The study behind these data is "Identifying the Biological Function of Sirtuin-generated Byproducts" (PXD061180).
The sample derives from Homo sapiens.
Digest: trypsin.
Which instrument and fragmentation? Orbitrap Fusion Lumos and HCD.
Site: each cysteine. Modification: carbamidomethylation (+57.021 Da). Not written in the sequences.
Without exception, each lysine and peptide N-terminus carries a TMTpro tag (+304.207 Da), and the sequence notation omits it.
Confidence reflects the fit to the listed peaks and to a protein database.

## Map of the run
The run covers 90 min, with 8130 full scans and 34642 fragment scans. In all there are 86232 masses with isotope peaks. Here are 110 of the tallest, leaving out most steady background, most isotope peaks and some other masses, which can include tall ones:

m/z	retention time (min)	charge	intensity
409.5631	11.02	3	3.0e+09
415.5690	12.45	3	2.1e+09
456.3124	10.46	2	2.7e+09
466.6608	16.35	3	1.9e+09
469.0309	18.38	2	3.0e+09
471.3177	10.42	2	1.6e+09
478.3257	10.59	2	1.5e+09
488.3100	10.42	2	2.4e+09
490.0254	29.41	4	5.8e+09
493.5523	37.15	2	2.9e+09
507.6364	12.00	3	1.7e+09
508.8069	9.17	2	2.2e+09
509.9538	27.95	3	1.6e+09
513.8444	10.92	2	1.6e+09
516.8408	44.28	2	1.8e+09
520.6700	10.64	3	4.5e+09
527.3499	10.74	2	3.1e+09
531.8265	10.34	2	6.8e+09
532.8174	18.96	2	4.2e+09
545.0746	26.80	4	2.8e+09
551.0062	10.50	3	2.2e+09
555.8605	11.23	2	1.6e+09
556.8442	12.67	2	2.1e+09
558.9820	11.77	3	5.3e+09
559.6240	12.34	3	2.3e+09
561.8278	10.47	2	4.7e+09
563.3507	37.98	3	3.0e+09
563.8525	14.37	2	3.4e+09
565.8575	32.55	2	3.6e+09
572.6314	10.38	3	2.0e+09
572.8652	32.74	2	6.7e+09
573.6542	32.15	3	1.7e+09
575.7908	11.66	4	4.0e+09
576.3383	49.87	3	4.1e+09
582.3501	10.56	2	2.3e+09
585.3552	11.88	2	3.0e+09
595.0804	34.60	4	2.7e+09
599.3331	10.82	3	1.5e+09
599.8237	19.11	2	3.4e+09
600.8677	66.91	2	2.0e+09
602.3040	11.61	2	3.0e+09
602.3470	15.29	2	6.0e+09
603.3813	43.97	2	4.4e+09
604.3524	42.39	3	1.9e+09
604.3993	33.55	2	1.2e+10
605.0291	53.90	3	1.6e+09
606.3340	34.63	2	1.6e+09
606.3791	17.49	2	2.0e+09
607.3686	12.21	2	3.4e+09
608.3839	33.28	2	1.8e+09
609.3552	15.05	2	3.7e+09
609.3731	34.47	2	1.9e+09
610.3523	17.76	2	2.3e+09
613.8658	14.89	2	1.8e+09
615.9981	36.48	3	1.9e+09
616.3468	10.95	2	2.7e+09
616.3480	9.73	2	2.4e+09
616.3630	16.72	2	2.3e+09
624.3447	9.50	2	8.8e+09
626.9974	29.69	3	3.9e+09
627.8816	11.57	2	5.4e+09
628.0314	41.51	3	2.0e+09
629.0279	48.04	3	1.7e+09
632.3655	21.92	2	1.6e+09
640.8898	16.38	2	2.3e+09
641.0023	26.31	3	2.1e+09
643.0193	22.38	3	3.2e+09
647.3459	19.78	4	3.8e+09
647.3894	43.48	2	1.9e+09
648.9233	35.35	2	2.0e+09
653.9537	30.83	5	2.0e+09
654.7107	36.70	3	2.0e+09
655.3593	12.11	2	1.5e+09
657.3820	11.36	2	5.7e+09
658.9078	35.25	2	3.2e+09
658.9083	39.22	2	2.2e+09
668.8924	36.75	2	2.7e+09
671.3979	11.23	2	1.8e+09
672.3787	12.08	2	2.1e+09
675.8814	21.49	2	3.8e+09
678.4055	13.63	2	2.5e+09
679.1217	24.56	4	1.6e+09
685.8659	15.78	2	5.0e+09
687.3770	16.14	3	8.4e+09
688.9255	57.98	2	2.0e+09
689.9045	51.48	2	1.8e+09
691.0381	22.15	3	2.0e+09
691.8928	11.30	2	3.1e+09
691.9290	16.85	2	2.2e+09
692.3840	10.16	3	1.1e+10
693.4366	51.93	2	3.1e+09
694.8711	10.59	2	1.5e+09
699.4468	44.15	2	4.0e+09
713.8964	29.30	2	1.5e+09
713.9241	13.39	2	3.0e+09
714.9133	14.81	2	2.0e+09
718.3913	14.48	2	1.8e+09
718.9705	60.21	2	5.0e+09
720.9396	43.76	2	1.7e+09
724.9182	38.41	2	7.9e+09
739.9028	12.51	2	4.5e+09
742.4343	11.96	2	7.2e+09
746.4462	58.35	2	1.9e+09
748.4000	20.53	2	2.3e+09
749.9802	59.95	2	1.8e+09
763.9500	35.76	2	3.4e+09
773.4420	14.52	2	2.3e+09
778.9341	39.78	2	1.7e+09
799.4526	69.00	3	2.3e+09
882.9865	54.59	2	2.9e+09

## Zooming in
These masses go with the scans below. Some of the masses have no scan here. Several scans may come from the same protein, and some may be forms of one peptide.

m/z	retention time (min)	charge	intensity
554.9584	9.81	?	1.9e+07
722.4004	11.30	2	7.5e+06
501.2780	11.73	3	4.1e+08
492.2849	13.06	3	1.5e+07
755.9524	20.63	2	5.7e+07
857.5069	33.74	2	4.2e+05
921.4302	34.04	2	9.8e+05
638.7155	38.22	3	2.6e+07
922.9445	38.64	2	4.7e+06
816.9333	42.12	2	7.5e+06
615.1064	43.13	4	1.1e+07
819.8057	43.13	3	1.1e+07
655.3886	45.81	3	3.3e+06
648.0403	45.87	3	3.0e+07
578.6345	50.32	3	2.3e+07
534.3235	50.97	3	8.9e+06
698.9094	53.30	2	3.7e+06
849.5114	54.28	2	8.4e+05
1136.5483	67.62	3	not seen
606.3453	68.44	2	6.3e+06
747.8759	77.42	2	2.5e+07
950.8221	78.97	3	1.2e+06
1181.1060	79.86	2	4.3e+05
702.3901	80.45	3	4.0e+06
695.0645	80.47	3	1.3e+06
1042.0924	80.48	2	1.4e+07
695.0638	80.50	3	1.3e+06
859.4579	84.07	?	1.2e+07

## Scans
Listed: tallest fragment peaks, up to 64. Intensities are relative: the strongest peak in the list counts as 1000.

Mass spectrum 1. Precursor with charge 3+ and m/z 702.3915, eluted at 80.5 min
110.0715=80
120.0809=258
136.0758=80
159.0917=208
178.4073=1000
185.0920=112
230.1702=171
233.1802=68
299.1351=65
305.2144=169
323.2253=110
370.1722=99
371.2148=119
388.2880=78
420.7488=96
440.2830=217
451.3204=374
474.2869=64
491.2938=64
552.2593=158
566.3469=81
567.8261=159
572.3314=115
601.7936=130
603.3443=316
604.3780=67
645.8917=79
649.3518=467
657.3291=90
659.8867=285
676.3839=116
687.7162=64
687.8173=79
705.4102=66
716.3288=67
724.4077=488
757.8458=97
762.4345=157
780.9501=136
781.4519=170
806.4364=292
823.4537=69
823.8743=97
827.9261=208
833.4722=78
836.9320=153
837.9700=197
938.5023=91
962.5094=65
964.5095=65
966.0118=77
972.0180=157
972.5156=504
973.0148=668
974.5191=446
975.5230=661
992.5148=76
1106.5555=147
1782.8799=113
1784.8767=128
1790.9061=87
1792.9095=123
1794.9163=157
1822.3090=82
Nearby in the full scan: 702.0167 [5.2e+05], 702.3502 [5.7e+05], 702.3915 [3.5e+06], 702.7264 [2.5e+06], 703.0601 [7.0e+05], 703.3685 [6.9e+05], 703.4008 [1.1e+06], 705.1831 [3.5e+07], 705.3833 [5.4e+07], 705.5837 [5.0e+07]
Proposed peptide: GLTEQEVETILDK plus a sodium ion in place of a proton (+21.982 Da), site not determined
Certainty: tentative, 40%
Assignments:
451.3204: y1 +K
566.3469: y2 +D
572.3314: y7 2+
705.4102: b4
833.4722: b5 +Q
962.5094: b6 +E
305.2144: tag ion

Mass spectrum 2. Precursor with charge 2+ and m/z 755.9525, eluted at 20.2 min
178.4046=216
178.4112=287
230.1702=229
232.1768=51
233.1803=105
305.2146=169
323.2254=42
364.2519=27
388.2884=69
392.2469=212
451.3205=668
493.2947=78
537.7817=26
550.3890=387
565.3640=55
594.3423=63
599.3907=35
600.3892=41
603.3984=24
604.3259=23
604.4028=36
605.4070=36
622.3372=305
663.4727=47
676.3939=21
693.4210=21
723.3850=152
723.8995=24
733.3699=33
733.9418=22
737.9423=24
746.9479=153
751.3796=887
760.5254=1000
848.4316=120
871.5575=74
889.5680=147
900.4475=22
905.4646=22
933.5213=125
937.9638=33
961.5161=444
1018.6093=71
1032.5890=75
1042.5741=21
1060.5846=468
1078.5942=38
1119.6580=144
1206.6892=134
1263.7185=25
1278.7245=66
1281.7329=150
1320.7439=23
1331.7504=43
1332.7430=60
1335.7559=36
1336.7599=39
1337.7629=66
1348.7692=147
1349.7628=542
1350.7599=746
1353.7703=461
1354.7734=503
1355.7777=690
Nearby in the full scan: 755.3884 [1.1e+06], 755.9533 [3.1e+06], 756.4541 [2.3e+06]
Proposed peptide: STEEPIVK
Certainty: firm, 99%
Assignments:
451.3205: y1 +K
550.3890: y2 +V
663.4727: y3 +I
760.5254: y4 +P
889.5680: y5 +E
1018.6093: y6 +E
1119.6580: y7 +T
392.2469: b1 +S
493.2947: b2 +T
622.3372: b3 +E
751.3796: b4 +E
848.4316: b5 +P
961.5161: b6 +I
1060.5846: b7 +V
871.5575: y5-H2O
604.3259: b3-H2O
733.3699: b4-H2O
1042.5741: b7-H2O
364.2519: a1
594.3423: a3
723.3850: a4
933.5213: a6
1032.5890: a7
746.9479: prec-H2O 2+
305.2146: tag ion

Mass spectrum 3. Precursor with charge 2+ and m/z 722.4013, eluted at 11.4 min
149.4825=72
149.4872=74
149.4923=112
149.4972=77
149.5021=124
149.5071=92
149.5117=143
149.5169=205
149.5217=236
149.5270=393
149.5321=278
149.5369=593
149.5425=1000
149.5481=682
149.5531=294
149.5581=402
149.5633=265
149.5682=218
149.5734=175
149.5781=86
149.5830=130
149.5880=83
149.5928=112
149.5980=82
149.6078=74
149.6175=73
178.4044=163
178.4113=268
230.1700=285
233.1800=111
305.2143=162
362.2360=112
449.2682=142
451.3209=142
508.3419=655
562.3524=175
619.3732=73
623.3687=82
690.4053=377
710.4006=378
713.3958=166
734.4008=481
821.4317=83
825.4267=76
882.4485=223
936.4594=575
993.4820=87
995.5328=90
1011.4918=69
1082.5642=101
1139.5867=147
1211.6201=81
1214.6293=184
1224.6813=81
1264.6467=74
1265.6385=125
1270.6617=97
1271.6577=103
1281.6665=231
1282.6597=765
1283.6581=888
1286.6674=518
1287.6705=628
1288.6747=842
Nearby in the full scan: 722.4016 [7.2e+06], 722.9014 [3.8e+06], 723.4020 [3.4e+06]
Proposed peptide: GSLGDSDGK
Certainty: firm, 99%
Assignments:
451.3209: y1 +K
508.3419: y2 +G
623.3687: y3 +D
710.4006: y4 +S
825.4267: y5 +D
882.4485: y6 +G
995.5328: y7 +L
1082.5642: y8 +S
362.2360: b1 +G
449.2682: b2 +S
562.3524: b3 +L
619.3732: b4 +G
734.4008: b5 +D
821.4317: b6 +S
936.4594: b7 +D
993.4820: b8 +G
713.3958: prec-H2O 2+
305.2143: tag ion

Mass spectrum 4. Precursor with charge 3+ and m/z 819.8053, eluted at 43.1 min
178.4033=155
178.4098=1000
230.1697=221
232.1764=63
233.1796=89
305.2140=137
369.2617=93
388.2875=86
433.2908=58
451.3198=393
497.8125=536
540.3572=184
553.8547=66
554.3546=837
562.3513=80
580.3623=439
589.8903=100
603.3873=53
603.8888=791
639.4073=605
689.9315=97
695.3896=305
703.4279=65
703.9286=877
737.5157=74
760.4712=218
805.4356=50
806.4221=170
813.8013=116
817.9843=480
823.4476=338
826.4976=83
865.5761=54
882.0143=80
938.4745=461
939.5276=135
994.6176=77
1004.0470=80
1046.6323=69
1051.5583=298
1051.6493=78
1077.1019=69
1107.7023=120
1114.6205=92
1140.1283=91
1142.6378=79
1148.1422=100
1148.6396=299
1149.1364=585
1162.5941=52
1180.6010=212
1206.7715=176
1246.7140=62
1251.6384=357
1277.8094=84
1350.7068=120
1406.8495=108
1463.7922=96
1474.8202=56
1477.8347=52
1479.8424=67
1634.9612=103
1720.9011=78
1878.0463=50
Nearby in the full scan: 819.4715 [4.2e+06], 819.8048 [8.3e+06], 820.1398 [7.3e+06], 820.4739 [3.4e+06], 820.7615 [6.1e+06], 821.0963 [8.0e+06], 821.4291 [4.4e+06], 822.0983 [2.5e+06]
Proposed peptide: KQELVAELDQDEK
Certainty: firm, 99%
Assignments:
451.3198: y1 +K
580.3623: y2 +E
695.3896: y3 +D
823.4476: y4 +Q
938.4745: y5 +D
1051.5583: y6 +L
1180.6010: y7 +E
1251.6384: y8 +A
1350.7068: y9 +V
1463.7922: y10 +L
1720.9011: y12 +QE
737.5157: b1 +K
369.2617: b1 2+
865.5761: b2 +Q
433.2908: b2 2+
994.6176: b3 +E
497.8125: b3 2+
1107.7023: b4 +L
554.3546: b4 2+
1206.7715: b5 +V
603.8888: b5 2+
1277.8094: b6 +A
639.4073: b6 2+
1406.8495: b7 +E
703.9286: b7 2+
760.4712: b8 2+ +L
1634.9612: b9 +D
817.9843: b9 2+
882.0143: b10 2+ +Q
1878.0463: b11 +D
939.5276: b11 2+
1004.0470: b12 2+ +E
562.3513: y2-H2O
805.4356: y4-H2O
806.4221: y4-NH3
1162.5941: y7-H2O
813.8013: prec-H2O 3+
305.2140: tag ion

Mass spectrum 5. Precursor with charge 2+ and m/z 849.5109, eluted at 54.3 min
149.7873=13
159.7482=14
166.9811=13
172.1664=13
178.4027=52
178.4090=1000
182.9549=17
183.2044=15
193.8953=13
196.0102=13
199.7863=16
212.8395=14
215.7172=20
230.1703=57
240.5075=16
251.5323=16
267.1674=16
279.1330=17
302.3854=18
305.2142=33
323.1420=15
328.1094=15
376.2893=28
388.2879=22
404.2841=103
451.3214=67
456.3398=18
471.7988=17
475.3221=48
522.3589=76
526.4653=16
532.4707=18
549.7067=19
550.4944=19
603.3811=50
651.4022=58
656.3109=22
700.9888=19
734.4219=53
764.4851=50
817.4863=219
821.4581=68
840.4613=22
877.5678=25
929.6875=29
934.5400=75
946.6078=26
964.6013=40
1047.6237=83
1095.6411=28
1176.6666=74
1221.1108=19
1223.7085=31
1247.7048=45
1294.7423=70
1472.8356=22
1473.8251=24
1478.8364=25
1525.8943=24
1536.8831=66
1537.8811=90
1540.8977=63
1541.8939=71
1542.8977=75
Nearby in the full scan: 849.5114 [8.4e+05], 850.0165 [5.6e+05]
Proposed peptide: VAQMSLIEAK
Certainty: firm, 99%
Assignments:
451.3214: y1 +K
522.3589: y2 +A
651.4022: y3 +E
764.4851: y4 +I
877.5678: y5 +L
964.6013: y6 +S
1095.6411: y7 +M
1223.7085: y8 +Q
1294.7423: y9 +A
404.2841: b1 +V
475.3221: b2 +A
603.3811: b3 +Q
734.4219: b4 +M
821.4581: b5 +S
934.5400: b6 +L
1047.6237: b7 +I
1176.6666: b8 +E
1247.7048: b9 +A
376.2893: a1
305.2142: tag ion

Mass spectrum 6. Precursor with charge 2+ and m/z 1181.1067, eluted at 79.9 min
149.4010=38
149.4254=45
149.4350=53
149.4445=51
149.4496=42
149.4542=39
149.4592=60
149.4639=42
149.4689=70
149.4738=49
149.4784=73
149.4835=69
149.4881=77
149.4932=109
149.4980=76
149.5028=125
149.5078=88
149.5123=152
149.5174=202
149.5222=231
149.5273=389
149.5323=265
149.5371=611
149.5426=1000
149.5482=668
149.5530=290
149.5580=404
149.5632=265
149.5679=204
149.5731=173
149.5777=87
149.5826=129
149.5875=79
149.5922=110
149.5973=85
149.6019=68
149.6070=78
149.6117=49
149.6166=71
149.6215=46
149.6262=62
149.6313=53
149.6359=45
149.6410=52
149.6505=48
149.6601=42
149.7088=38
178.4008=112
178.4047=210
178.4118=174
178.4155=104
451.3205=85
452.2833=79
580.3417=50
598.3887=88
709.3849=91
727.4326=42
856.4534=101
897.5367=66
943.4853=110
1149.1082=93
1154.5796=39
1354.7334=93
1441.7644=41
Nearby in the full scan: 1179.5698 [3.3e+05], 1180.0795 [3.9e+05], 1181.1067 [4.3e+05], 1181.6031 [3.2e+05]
Proposed peptide: FQEFSPNYM(+15.99)GLEFK
Certainty: good, 90%
Assignments:
451.3205: y1 +K
598.3887: y2 +F
727.4326: y3 +E
897.5367: y5 +GL
452.2833: b1 +F
580.3417: b2 +Q
709.3849: b3 +E
856.4534: b4 +F
943.4853: b5 +S
1154.5796: b7 +PN
1354.7334: y9-CH4SO
1441.7644: y10-CH4SO
1149.1082: prec-CH4SO 2+

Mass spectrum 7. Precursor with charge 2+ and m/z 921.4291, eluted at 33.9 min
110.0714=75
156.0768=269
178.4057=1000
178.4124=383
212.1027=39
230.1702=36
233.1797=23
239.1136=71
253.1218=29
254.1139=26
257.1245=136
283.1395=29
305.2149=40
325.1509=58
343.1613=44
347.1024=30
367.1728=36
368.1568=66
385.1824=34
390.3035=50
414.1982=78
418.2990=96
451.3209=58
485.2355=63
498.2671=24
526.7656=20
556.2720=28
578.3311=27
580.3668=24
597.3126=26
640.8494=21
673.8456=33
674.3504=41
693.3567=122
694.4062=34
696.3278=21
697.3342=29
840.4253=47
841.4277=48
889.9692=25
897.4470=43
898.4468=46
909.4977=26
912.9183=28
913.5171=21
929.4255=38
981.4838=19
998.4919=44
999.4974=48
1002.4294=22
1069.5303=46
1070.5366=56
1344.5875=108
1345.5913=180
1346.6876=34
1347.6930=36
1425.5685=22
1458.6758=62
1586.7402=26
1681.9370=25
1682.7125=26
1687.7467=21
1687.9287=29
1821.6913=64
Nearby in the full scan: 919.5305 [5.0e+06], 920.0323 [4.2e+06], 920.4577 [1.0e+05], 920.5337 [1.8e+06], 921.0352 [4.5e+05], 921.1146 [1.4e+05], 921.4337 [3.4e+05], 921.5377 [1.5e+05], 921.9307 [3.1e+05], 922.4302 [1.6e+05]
Proposed peptide: ICDFGTACDIQTH
Certainty: firm, 99%
Assignments:
156.0768: y1 +H
257.1245: y2 +T
385.1824: y3 +Q
498.2671: y4 +I
1002.4294: y9
418.2990: b1 +I
578.3311: b2 +C
693.3567: b3 +D
840.4253: b4 +F
897.4470: b5 +G
998.4919: b6 +T
1069.5303: b7 +A
1344.5875: b9 +CD
239.1136: y2-H2O
367.1728: y3-H2O
368.1568: y3-NH3
390.3035: a1
912.9183: prec-NH3 2+
347.1024: int(ACD)
110.0714: imm(H)
305.2149: tag ion
841.4277: b4 isotope
898.4468: b5 isotope
999.4974: b6 isotope
1070.5366: b7 isotope

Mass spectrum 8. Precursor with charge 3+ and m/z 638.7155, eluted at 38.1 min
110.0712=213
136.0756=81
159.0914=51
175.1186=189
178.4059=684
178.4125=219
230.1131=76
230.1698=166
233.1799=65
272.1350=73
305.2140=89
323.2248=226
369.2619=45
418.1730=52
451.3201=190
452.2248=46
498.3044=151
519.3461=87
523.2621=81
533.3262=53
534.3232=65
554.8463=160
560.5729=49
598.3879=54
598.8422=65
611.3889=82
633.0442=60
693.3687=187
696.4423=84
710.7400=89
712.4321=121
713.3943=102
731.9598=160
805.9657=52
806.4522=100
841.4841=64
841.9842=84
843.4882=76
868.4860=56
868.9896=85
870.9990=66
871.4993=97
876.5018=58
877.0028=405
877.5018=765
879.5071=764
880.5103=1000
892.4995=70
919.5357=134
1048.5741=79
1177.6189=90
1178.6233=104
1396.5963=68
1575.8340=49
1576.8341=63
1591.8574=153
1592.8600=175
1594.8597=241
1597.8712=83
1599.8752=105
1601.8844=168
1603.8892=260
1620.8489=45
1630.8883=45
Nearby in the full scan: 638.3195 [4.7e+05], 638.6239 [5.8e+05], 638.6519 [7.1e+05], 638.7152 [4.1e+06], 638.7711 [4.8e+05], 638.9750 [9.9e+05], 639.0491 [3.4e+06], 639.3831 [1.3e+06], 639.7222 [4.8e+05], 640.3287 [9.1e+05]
Proposed peptide: KEELIGIAYNR
Certainty: firm, 99%
Assignments:
175.1186: y1 +R
452.2248: y3 +YN
523.2621: y4 +A
693.3687: y6 +GI
806.4522: y7 +I
919.5357: y8 +L
1048.5741: y9 +E
1177.6189: y10 +E
369.2619: b1 2+ +K
498.3044: b3 2+ +EE
554.8463: b4 2+ +L
611.3889: b5 2+ +I
696.4423: b7 2+ +GI
731.9598: b8 2+ +A
272.1350: y2-NH3
633.0442: prec-NH3 3+
136.0756: imm(Y)
305.2140: tag ion
1178.6233: y10 isotope

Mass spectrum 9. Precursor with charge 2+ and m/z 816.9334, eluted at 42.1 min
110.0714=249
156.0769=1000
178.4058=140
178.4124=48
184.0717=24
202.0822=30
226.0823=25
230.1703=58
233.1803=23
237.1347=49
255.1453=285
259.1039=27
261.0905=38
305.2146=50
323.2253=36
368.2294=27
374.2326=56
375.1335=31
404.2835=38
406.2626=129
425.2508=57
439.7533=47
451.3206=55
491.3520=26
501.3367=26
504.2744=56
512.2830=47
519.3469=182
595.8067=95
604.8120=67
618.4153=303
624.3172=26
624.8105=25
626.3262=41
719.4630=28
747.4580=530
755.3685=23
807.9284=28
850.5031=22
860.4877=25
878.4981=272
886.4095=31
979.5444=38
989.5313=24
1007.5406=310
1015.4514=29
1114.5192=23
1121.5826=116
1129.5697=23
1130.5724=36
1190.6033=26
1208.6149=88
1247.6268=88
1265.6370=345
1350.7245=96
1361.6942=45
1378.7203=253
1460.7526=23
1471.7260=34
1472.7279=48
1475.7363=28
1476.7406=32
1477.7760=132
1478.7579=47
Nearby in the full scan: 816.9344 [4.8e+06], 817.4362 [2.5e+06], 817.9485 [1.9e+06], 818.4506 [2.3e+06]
Proposed peptide: TIVEMENSGLVH
Certainty: firm, 99%
Assignments:
156.0769: y1 +H
255.1453: y2 +V
368.2294: y3 +L
425.2508: y4 +G
512.2830: y5 +S
626.3262: y6 +N
755.3685: y7 +E
886.4095: y8 +M
1015.4514: y9 +E
1114.5192: y10 +V
406.2626: b1 +T
519.3469: b2 +I
618.4153: b3 +V
747.4580: b4 +E
878.4981: b5 +M
1007.5406: b6 +E
1121.5826: b7 +N
1208.6149: b8 +S
1265.6370: b9 +G
1378.7203: b10 +L
237.1347: y2-H2O
501.3367: b2-H2O
860.4877: b5-H2O
989.5313: b6-H2O
1190.6033: b8-H2O
1247.6268: b9-H2O
1361.6942: b10-NH3
1460.7526: b11-NH3
491.3520: a2
719.4630: a4
850.5031: a5
979.5444: a6
1350.7245: a10
807.9284: prec-H2O 2+
184.0717: int(NS-H2O)
202.0822: int(NS)
259.1039: int(NSG)
261.0905: int(EM)
375.1335: int(MEN)
110.0714: imm(H)
305.2146: tag ion

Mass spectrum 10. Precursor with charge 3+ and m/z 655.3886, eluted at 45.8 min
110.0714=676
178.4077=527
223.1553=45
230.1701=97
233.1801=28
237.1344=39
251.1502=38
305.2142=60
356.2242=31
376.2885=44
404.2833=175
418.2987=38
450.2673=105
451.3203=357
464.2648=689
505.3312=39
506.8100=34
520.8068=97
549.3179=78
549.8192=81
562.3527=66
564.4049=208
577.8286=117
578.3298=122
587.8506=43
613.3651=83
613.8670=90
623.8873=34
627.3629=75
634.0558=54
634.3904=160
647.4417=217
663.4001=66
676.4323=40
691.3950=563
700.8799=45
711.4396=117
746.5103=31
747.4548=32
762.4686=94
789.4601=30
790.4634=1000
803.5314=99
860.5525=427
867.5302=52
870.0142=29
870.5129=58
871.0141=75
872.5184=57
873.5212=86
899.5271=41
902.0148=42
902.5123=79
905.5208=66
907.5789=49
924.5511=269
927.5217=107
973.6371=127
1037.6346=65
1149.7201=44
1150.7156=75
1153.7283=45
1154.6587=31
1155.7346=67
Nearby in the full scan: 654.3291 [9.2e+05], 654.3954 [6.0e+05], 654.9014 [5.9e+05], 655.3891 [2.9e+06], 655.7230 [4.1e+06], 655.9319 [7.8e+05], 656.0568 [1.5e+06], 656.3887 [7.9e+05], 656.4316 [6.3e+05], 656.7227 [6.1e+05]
Proposed peptide: VTGEVHIGGVM(+15.99)LK
Certainty: firm, 99%
Assignments:
451.3203: y1 +K
564.4049: y2 +L
711.4396: y3 +M(+15.99)
356.2242: y3 2+
867.5302: y5 +GV
924.5511: y6 +G
1037.6346: y7 +I
587.8506: y8 2+ +H
404.2833: b1 +V
505.3312: b2 +T
562.3527: b3 +G
691.3950: b4 +E
790.4634: b5 +V
927.5217: b6 +H
464.2648: b6 2+
520.8068: b7 2+ +I
549.3179: b8 2+ +G
1154.6587: b9 +G
577.8286: b9 2+
627.3629: b10 2+ +V
700.8799: b11 2+ +M(+15.99)
647.4417: y3-CH4SO
746.5103: y4-CH4SO
803.5314: y5-CH4SO
860.5525: y6-CH4SO
973.6371: y7-CH4SO
376.2885: a1
663.4001: a4
762.4686: a5
899.5271: a6
634.0558: prec-CH4SO 3+
223.1553: int(HI-CO)
237.1344: int(VH)
251.1502: int(HI)
110.0714: imm(H)
305.2142: tag ion
549.8192: b8 2+ isotope
578.3298: b9 2+ isotope

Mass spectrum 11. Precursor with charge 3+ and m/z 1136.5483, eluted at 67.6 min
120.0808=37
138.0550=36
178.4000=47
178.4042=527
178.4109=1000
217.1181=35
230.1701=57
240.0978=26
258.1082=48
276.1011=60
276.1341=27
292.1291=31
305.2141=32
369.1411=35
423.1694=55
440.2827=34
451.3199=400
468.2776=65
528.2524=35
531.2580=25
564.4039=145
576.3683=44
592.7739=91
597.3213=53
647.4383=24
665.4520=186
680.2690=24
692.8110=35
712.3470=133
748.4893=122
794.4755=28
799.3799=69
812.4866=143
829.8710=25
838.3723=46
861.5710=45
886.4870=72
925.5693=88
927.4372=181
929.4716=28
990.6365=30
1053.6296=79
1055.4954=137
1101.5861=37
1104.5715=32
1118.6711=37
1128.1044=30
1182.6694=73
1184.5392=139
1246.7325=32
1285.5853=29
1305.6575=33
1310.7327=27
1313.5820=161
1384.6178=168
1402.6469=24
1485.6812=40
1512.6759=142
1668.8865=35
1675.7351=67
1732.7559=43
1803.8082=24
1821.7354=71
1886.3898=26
Proposed peptide: YEDSQQEEAQYGAM(+15.99)FQEQLM(+15.99)TLK
Certainty: firm, 99%
Assignments:
451.3199: y1 +K
564.4039: y2 +L
665.4520: y3 +T
812.4866: y4 +M(+15.99)
925.5693: y5 +L
1053.6296: y6 +Q
1182.6694: y7 +E
1310.7327: y8 +Q
468.2776: b1 +Y
597.3213: b2 +E
712.3470: b3 +D
799.3799: b4 +S
927.4372: b5 +Q
1055.4954: b6 +Q
1184.5392: b7 +E
1313.5820: b8 +E
1384.6178: b9 +A
1512.6759: b10 +Q
1675.7351: b11 +Y
1732.7559: b12 +G
1803.8082: b13 +A
647.4383: y3-H2O
748.4893: y4-CH4SO
794.4755: y4-H2O
861.5710: y5-CH4SO
1118.6711: y7-CH4SO
1246.7325: y8-CH4SO
1668.8865: y12-CH4SO
440.2827: a1
1285.5853: a8
240.0978: int(QE-H2O)
258.1082: int(QE)
276.1011: int(GAM(+15.99))
276.1341: int(FQ)
292.1291: int(QY)
423.1694: int(M(+15.99)FQ)
120.0808: imm(F)
305.2141: tag ion

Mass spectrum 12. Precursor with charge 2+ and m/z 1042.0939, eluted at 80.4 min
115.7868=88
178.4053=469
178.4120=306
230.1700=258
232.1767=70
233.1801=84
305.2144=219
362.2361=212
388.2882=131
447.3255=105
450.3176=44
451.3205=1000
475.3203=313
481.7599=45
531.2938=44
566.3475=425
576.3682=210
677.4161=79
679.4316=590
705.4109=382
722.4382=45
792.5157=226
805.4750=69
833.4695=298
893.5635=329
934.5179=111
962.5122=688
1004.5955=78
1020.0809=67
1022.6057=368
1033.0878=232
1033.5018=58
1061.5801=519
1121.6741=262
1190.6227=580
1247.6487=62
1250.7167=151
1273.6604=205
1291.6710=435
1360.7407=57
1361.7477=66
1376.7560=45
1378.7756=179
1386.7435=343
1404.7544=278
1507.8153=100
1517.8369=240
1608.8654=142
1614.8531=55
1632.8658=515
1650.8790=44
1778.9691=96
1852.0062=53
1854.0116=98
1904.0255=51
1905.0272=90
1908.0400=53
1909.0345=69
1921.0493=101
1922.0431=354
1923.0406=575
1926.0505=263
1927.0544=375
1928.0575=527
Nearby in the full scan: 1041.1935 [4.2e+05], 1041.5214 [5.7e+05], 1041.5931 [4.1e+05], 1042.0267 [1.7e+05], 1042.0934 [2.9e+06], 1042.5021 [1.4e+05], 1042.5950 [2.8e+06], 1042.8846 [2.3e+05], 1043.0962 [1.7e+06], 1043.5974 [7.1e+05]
Proposed peptide: GLTEQEVETILDK
Certainty: firm, 99%
Assignments:
451.3205: y1 +K
566.3475: y2 +D
679.4316: y3 +L
792.5157: y4 +I
893.5635: y5 +T
1022.6057: y6 +E
1121.6741: y7 +V
1250.7167: y8 +E
1378.7756: y9 +Q
1507.8153: y10 +E
1608.8654: y11 +T
362.2361: b1 +G
475.3203: b2 +L
576.3682: b3 +T
705.4109: b4 +E
833.4695: b5 +Q
962.5122: b6 +E
1061.5801: b7 +V
1190.6227: b8 +E
1291.6710: b9 +T
1404.7544: b10 +I
1517.8369: b11 +L
1632.8658: b12 +D
1004.5955: y6-H2O
1361.7477: y9-NH3
1273.6604: b9-H2O
1386.7435: b10-H2O
1614.8531: b12-H2O
447.3255: a2
677.4161: a4
805.4750: a5
934.5179: a6
1376.7560: a10
1033.0878: prec-H2O 2+
305.2144: tag ion

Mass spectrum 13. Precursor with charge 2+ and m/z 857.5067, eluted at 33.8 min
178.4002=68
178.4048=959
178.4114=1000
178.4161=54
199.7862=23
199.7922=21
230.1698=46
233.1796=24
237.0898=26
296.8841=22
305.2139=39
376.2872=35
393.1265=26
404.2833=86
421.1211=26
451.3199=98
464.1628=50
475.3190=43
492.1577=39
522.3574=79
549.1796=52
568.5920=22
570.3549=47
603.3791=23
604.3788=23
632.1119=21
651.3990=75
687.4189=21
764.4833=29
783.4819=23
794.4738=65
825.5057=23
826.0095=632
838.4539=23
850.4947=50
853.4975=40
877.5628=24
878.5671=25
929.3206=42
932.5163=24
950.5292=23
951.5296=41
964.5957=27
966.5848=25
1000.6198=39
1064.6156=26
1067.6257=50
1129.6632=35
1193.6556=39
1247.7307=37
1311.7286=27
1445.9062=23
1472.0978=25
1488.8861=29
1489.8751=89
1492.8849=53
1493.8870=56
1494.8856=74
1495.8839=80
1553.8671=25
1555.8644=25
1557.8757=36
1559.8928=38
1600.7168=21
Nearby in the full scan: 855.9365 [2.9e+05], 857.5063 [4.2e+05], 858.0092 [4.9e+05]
Compared with scan 5, the neutral mass is about 15.99 Da heavier. Shared peaks include that scan's b2, b3, y1, y2, y3, y4, y5 and y6. Shifted by that mass: scan 5's b6 to 950.5292.
Proposed peptide: VAQM(+15.99)SLIEAK
Certainty: good, 90%
Assignments:
451.3199: y1 +K
522.3574: y2 +A
651.3990: y3 +E
764.4833: y4 +I
877.5628: y5 +L
964.5957: y6 +S
404.2833: b1 +V
475.3190: b2 +A
603.3791: b3 +Q
950.5292: b6 +M(+15.99)SL
932.5163: b6-H2O
376.2872: a1
825.5057: prec-CH4SO 2+
305.2139: tag ion
878.5671: y5 isotope

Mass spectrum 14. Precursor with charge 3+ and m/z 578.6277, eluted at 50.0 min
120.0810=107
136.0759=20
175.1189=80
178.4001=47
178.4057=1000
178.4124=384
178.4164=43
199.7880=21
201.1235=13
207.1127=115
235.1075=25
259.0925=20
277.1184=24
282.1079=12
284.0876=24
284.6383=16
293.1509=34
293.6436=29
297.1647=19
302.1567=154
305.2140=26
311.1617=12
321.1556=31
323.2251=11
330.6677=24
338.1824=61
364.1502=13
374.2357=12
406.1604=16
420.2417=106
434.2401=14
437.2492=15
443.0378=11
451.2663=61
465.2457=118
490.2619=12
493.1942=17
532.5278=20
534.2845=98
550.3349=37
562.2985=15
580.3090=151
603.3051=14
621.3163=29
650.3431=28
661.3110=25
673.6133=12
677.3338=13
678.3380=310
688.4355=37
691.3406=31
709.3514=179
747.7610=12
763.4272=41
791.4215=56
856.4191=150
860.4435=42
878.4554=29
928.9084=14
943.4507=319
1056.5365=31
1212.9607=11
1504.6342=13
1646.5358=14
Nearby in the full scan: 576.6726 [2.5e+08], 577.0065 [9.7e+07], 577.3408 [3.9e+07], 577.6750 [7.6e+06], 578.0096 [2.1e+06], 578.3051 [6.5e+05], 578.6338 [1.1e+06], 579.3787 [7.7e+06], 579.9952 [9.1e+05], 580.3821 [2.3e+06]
Proposed peptide: N(+0.98)NSGLSFEELYR
Certainty: good, 95%
Assignments:
175.1189: y1 +R
338.1824: y2 +Y
451.2663: y3 +L
580.3090: y4 +E
709.3514: y5 +E
856.4191: y6 +F
943.4507: y7 +S
1056.5365: y8 +L
420.2417: b1 +N(+0.98)
534.2845: b2 +N
621.3163: b3 +S
678.3380: b4 +G
791.4215: b5 +L
878.4554: b6 +S
321.1556: y2-NH3
434.2401: y3-NH3
562.2985: y4-H2O
691.3406: y5-H2O
603.3051: b3-H2O
661.3110: b4-NH3
860.4435: b6-H2O
650.3431: a4
763.4272: a5
201.1235: int(LS)
207.1127: int(SF-CO)
235.1075: int(SF)
259.0925: int(EE)
277.1184: int(FE)
364.1502: int(SFE)
406.1604: int(FEE)
493.1942: int(SFEE)
120.0810: imm(F)
136.0759: imm(Y)
305.2140: tag ion

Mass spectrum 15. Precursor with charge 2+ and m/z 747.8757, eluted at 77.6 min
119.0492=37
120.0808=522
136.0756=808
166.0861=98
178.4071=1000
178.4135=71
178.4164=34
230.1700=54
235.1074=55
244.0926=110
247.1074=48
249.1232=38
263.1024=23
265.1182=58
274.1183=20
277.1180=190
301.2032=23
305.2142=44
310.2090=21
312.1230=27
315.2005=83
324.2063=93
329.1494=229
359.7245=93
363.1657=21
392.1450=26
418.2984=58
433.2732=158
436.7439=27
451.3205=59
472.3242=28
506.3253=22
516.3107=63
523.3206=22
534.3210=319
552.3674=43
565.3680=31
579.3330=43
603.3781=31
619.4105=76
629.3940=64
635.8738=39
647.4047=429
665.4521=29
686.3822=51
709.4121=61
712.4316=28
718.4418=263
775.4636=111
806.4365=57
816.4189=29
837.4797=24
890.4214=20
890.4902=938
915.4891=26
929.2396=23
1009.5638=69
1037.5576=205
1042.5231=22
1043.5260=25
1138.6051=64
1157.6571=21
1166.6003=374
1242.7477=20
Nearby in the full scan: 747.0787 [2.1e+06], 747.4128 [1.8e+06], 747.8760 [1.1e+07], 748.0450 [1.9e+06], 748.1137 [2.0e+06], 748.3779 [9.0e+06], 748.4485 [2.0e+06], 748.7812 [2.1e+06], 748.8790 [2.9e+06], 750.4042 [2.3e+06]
Proposed peptide: QTIAGDFEYF
Certainty: firm, 99%
Assignments:
166.0861: y1 +F
329.1494: y2 +Y
433.2732: b1 +Q
534.3210: b2 +T
647.4047: b3 +I
718.4418: b4 +A
775.4636: b5 +G
890.4902: b6 +D
1037.5576: b7 +F
1166.6003: b8 +E
516.3107: b2-H2O
629.3940: b3-H2O
506.3253: a2
619.4105: a3
1009.5638: a7
1138.6051: a8
235.1074: int(DF-CO)
244.0926: int(AGD)
249.1232: int(FE-CO)
263.1024: int(DF)
277.1180: int(FE)
392.1450: int(DFE)
120.0808: imm(F)
136.0756: imm(Y)
305.2142: tag ion

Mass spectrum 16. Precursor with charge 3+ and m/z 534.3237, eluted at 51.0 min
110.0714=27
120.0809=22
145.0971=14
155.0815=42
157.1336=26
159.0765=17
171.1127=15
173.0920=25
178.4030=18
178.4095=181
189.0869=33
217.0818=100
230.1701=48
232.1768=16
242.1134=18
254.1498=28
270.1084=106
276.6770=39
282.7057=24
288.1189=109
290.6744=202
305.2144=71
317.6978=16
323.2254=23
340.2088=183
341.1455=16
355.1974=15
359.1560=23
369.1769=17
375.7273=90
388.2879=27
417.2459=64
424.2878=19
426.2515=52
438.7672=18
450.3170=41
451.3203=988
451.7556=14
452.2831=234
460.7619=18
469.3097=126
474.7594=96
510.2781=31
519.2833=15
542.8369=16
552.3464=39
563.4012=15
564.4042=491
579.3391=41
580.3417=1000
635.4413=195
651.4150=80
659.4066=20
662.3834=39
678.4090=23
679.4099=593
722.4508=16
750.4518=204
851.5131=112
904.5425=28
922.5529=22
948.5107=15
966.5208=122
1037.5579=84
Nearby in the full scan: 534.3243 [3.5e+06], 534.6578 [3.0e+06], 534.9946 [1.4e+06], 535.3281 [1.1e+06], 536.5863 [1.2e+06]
Proposed peptide: FQVATDALK
Certainty: firm, 99%
Assignments:
451.3203: y1 +K
564.4042: y2 +L
282.7057: y2 2+
635.4413: y3 +A
851.5131: y5 +TD
922.5529: y6 +A
452.2831: b1 +F
580.3417: b2 +Q
679.4099: b3 +V
750.4518: b4 +A
966.5208: b6 +TD
1037.5579: b7 +A
904.5425: y6-H2O
662.3834: b3-NH3
948.5107: b6-H2O
424.2878: a1
552.3464: a2
651.4150: a3
722.4508: a4
145.0971: int(AT-CO)
155.0815: int(AT-H2O)
171.1127: int(VA)
173.0920: int(AT)
189.0869: int(TD-CO)
217.0818: int(TD)
270.1084: int(ATD-H2O)
288.1189: int(ATD)
359.1560: int(ATDA)
120.0809: imm(F)
305.2144: tag ion

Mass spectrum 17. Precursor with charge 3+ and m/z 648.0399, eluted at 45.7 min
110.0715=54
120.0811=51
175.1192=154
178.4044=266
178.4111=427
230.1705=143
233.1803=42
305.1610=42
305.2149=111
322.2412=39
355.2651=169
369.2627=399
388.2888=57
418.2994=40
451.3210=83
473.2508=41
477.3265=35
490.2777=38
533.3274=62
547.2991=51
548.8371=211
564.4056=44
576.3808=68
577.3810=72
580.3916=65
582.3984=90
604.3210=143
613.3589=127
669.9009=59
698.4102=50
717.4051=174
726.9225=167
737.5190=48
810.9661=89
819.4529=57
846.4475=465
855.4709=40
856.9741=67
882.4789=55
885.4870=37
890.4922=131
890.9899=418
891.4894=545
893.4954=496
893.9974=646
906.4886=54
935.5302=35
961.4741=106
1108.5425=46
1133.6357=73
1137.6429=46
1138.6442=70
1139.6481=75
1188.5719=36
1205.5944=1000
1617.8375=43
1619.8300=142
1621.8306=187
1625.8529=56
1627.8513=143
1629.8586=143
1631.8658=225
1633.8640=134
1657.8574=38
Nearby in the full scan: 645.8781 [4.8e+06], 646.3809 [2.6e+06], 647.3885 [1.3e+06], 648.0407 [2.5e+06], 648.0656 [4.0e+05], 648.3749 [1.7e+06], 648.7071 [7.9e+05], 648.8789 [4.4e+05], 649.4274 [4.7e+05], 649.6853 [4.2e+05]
Proposed peptide: KPFDEIGGPAFR
Certainty: firm, 99%
Assignments:
175.1192: y1 +R
490.2777: y4 +PAF
547.2991: y5 +G
604.3210: y6 +G
717.4051: y7 +I
846.4475: y8 +E
961.4741: y9 +D
1108.5425: y10 +F
1205.5944: y11 +P
737.5190: b1 +K
369.2627: b1 2+
548.8371: b4 2+ +PFD
613.3589: b5 2+ +E
669.9009: b6 2+ +I
698.4102: b7 2+ +G
726.9225: b8 2+ +G
810.9661: b10 2+ +PA
305.1610: y2-NH3
473.2508: y4-NH3
1188.5719: y11-NH3
120.0811: imm(F)
305.2149: tag ion

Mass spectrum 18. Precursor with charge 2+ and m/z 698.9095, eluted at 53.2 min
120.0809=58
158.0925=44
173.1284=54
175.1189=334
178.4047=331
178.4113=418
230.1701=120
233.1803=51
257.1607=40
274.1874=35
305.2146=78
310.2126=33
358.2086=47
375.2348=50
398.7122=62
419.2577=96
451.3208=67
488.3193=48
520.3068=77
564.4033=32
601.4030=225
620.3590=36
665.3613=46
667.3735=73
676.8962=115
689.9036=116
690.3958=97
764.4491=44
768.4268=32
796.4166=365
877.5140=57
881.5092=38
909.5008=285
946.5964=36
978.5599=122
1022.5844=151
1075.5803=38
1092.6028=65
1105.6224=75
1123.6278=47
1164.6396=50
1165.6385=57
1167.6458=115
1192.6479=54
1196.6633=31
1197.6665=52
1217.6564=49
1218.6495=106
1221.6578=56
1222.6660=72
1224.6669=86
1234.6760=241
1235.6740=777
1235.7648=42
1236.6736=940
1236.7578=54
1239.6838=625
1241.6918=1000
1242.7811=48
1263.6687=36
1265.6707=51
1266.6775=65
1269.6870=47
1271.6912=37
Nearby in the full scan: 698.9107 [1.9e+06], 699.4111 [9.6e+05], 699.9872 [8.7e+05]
Proposed peptide: NTFELITVR
Certainty: firm, 99%
Assignments:
175.1189: y1 +R
274.1874: y2 +V
375.2348: y3 +T
488.3193: y4 +I
601.4030: y5 +L
877.5140: y7 +FE
978.5599: y8 +T
419.2577: b1 +N
520.3068: b2 +T
667.3735: b3 +F
796.4166: b4 +E
909.5008: b5 +L
1022.5844: b6 +I
1123.6278: b7 +T
158.0925: y1-NH3
257.1607: y2-NH3
358.2086: y3-NH3
1105.6224: b7-H2O
768.4268: a4
881.5092: a5
689.9036: prec-H2O 2+
690.3958: prec-NH3 2+
120.0809: imm(F)
305.2146: tag ion

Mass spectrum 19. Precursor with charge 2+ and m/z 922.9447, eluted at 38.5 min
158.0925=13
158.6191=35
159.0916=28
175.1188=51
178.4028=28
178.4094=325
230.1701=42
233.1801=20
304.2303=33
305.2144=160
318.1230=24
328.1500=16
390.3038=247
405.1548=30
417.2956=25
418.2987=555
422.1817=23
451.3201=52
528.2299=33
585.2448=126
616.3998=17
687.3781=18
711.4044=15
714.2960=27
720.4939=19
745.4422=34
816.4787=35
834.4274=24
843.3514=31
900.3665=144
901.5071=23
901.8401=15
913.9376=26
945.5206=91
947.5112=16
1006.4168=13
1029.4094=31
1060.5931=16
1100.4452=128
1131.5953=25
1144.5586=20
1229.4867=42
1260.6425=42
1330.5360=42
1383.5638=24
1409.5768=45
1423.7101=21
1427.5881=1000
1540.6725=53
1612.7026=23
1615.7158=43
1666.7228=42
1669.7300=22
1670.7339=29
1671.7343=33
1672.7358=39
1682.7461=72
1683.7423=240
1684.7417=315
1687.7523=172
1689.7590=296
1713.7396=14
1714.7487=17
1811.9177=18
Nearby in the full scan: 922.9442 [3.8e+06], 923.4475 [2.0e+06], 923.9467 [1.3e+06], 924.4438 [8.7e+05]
Proposed peptide: LPTEAEWEYSCR
Certainty: firm, 99%
Assignments:
175.1188: y1 +R
422.1817: y3 +SC
585.2448: y4 +Y
900.3665: y6 +WE
1029.4094: y7 +E
1100.4452: y8 +A
1229.4867: y9 +E
1330.5360: y10 +T
1427.5881: y11 +P
418.2987: b1 +L
616.3998: b3 +PT
745.4422: b4 +E
816.4787: b5 +A
945.5206: b6 +E
1131.5953: b7 +W
1260.6425: b8 +E
1423.7101: b9 +Y
158.0925: y1-NH3
318.1230: y2-NH3
405.1548: y3-NH3
1409.5768: y11-H2O
390.3038: a1
913.9376: prec-H2O 2+
328.1500: int(PTE)
528.2299: int(PTEAE)
159.0916: imm(W)
305.2144: tag ion

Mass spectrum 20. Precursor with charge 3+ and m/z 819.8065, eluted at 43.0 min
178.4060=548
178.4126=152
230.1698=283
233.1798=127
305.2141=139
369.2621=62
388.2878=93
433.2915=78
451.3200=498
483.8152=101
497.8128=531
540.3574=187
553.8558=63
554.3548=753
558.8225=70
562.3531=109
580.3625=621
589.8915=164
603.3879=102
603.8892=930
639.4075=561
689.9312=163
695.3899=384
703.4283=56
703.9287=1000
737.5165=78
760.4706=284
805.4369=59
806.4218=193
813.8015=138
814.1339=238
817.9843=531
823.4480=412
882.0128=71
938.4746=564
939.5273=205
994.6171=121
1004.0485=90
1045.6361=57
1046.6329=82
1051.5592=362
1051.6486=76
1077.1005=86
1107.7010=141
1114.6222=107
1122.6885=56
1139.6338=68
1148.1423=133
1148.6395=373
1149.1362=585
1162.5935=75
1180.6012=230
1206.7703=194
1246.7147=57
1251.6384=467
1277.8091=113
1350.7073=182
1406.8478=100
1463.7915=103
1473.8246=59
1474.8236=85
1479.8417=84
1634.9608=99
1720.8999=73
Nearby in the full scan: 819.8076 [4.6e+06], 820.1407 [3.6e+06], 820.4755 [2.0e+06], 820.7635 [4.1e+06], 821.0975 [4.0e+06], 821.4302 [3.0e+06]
The same precursor as scan 4 and at about the same time. Recurring here: that scan's y4, y5, y6, y7, y8, y9, y10 and y12.
Proposed peptide: KQELVAELDQDEK
Certainty: firm, 99%
Assignments:
451.3200: y1 +K
580.3625: y2 +E
695.3899: y3 +D
823.4480: y4 +Q
938.4746: y5 +D
1051.5592: y6 +L
1180.6012: y7 +E
1251.6384: y8 +A
1350.7073: y9 +V
1463.7915: y10 +L
1720.8999: y12 +QE
737.5165: b1 +K
369.2621: b1 2+
433.2915: b2 2+ +Q
994.6171: b3 +E
497.8128: b3 2+
1107.7010: b4 +L
554.3548: b4 2+
1206.7703: b5 +V
603.8892: b5 2+
1277.8091: b6 +A
639.4075: b6 2+
1406.8478: b7 +E
703.9287: b7 2+
760.4706: b8 2+ +L
1634.9608: b9 +D
817.9843: b9 2+
882.0128: b10 2+ +Q
939.5273: b11 2+ +D
1004.0485: b12 2+ +E
562.3531: y2-H2O
805.4369: y4-H2O
806.4218: y4-NH3
1162.5935: y7-H2O
813.8015: prec-H2O 3+
814.1339: prec-NH3 3+
305.2141: tag ion

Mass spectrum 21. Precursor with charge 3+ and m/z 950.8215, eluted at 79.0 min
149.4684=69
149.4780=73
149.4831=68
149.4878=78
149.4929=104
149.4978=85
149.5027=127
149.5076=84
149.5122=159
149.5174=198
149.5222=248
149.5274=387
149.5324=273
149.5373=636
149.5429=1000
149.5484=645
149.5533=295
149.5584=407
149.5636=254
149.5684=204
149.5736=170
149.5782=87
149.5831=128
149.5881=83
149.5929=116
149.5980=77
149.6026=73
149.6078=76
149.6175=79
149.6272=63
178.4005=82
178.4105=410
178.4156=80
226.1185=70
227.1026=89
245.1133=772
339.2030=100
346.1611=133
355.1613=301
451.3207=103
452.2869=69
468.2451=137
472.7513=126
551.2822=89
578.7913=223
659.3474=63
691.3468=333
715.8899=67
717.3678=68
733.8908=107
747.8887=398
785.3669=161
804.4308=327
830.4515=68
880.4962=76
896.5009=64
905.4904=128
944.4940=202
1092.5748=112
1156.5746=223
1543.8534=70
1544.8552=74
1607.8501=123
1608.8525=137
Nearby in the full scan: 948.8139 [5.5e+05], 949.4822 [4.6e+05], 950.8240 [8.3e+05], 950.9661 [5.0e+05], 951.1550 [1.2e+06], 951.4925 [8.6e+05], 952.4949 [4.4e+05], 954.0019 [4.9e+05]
Proposed peptide: M(+15.99)QHLNPDPQLIPEQITTDITPE
Certainty: good, 90%
Assignments:
245.1133: y2 +PE
346.1611: y3 +T
717.3678: b3 +M(+15.99)QH
830.4515: b4 +L
944.4940: b5 +N
472.7513: b5 2+
1156.5746: b7 +PD
578.7913: b7 2+
691.3468: b9 2+ +PQ
747.8887: b10 2+ +L
1607.8501: b11 +I
804.4308: b11 2+
227.1026: y2-H2O
880.4962: b5-CH4SO
1092.5748: b7-CH4SO
1543.8534: b11-CH4SO
339.2030: int(PQL)
355.1613: int(PEQ)
452.2869: int(PQLI)
468.2451: int(IPEQ)
551.2822: int(PDPQL)
1544.8552: b11-CH4SO isotope
1608.8525: b11 isotope

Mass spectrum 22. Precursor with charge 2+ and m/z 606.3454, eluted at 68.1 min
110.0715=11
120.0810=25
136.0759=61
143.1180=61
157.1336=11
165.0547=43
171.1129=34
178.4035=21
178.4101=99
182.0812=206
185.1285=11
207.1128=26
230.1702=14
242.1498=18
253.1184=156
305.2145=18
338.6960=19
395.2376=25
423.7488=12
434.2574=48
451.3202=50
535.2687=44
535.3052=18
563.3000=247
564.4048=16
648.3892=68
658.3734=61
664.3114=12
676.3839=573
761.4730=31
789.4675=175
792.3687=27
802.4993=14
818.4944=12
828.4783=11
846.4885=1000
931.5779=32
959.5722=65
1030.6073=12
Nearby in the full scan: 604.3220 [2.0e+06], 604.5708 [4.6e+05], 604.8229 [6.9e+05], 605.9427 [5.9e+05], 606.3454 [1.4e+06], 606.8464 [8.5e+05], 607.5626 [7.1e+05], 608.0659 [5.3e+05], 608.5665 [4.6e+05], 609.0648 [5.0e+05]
Proposed peptide: EELIGIAY
Certainty: firm, 99%
Assignments:
182.0812: y1 +Y
253.1184: y2 +A
434.2574: b1 +E
563.3000: b2 +E
676.3839: b3 +L
789.4675: b4 +I
846.4885: b5 +G
959.5722: b6 +I
1030.6073: b7 +A
658.3734: b3-H2O
828.4783: b5-H2O
535.3052: a2
648.3892: a3
761.4730: a4
818.4944: a5
931.5779: a6
143.1180: int(IG-CO)
157.1336: int(IA-CO)
171.1129: int(IG)
185.1285: int(IA)
242.1498: int(GIA)
136.0759: imm(Y)
305.2145: tag ion

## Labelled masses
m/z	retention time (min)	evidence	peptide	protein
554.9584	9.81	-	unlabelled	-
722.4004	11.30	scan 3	GSLGDSDGK	EFNB1
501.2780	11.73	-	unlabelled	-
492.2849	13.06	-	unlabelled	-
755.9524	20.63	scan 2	STEEPIVK	CUL3
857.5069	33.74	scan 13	VAQM(+15.99)SLIEAK	FERMT2
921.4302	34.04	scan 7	ICDFGTACDIQTH	MAP3K7
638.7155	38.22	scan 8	KEELIGIAYNR	FERMT2
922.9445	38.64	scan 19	LPTEAEWEYSCR	SUMF1
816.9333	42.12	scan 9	TIVEMENSGLVH	CUL3
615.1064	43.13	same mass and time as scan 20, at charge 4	KQELVAELDQDEK	MAP3K7
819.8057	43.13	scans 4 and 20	KQELVAELDQDEK	MAP3K7
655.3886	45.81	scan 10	VTGEVHIGGVM(+15.99)LK	FERMT2
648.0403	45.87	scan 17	KPFDEIGGPAFR	MAP3K7
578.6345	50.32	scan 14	N(+0.98)NSGLSFEELYR	CUL3
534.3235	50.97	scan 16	FQVATDALK	NUMA1
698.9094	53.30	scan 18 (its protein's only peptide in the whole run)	NTFELITVR	ANLN (rests on one peptide)
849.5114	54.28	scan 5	VAQMSLIEAK	FERMT2
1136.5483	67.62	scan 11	YEDSQQEEAQYGAM(+15.99)FQEQLM(+15.99)TLK	NUMA1
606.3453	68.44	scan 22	EELIGIAY	FERMT2
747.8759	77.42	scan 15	QTIAGDFEYF	CUL3
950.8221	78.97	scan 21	M(+15.99)QHLNPDPQLIPEQITTDITPE	FERMT2
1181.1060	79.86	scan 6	FQEFSPNYM(+15.99)GLEFK	EFNB1
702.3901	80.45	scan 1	GLTEQEVETILDK with a sodium ion in place of a proton (+21.982 Da) (unlocalised) (only a guess)	CUL3, if the peptide is right
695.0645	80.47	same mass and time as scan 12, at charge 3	GLTEQEVETILDK	CUL3
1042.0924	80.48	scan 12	GLTEQEVETILDK	CUL3
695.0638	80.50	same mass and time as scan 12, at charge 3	GLTEQEVETILDK	CUL3
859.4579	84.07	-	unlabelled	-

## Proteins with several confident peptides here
- Scans 2, 9, 12, 14 and 15: 5 peptides of Cullin-3 (CUL3, Q13618). These scans cover residues 48-59, 255-262, 275-286, 368-377 and 402-414 of its 768 residues. Scan 1 may belong here too.
- Scans 3 and 6: 2 peptides of Ephrin-B1 (EFNB1, P98172). These scans cover residues 114-127 and 200-208 of its 346 residues.
- Scans 4, 7, 17 and 20: 3 peptides of Mitogen-activated protein kinase kinase kinase 7 (MAP3K7, O43318). These scans cover residues 173-185, 227-238 and 547-559 of its 606 residues.
- Scans 5, 8, 10, 13, 21 and 22: 5 peptides of Fermitin family homolog 2 (FERMT2, Q96AC1). These scans cover residues 35-47, 498-519, 546-555 and 582-592 of its 680 residues.
- Scans 11 and 16: 2 peptides of Nuclear mitotic apparatus protein 1 (NUMA1, Q14980). These scans cover residues 817-839 and 1700-1708 of its 2115 residues.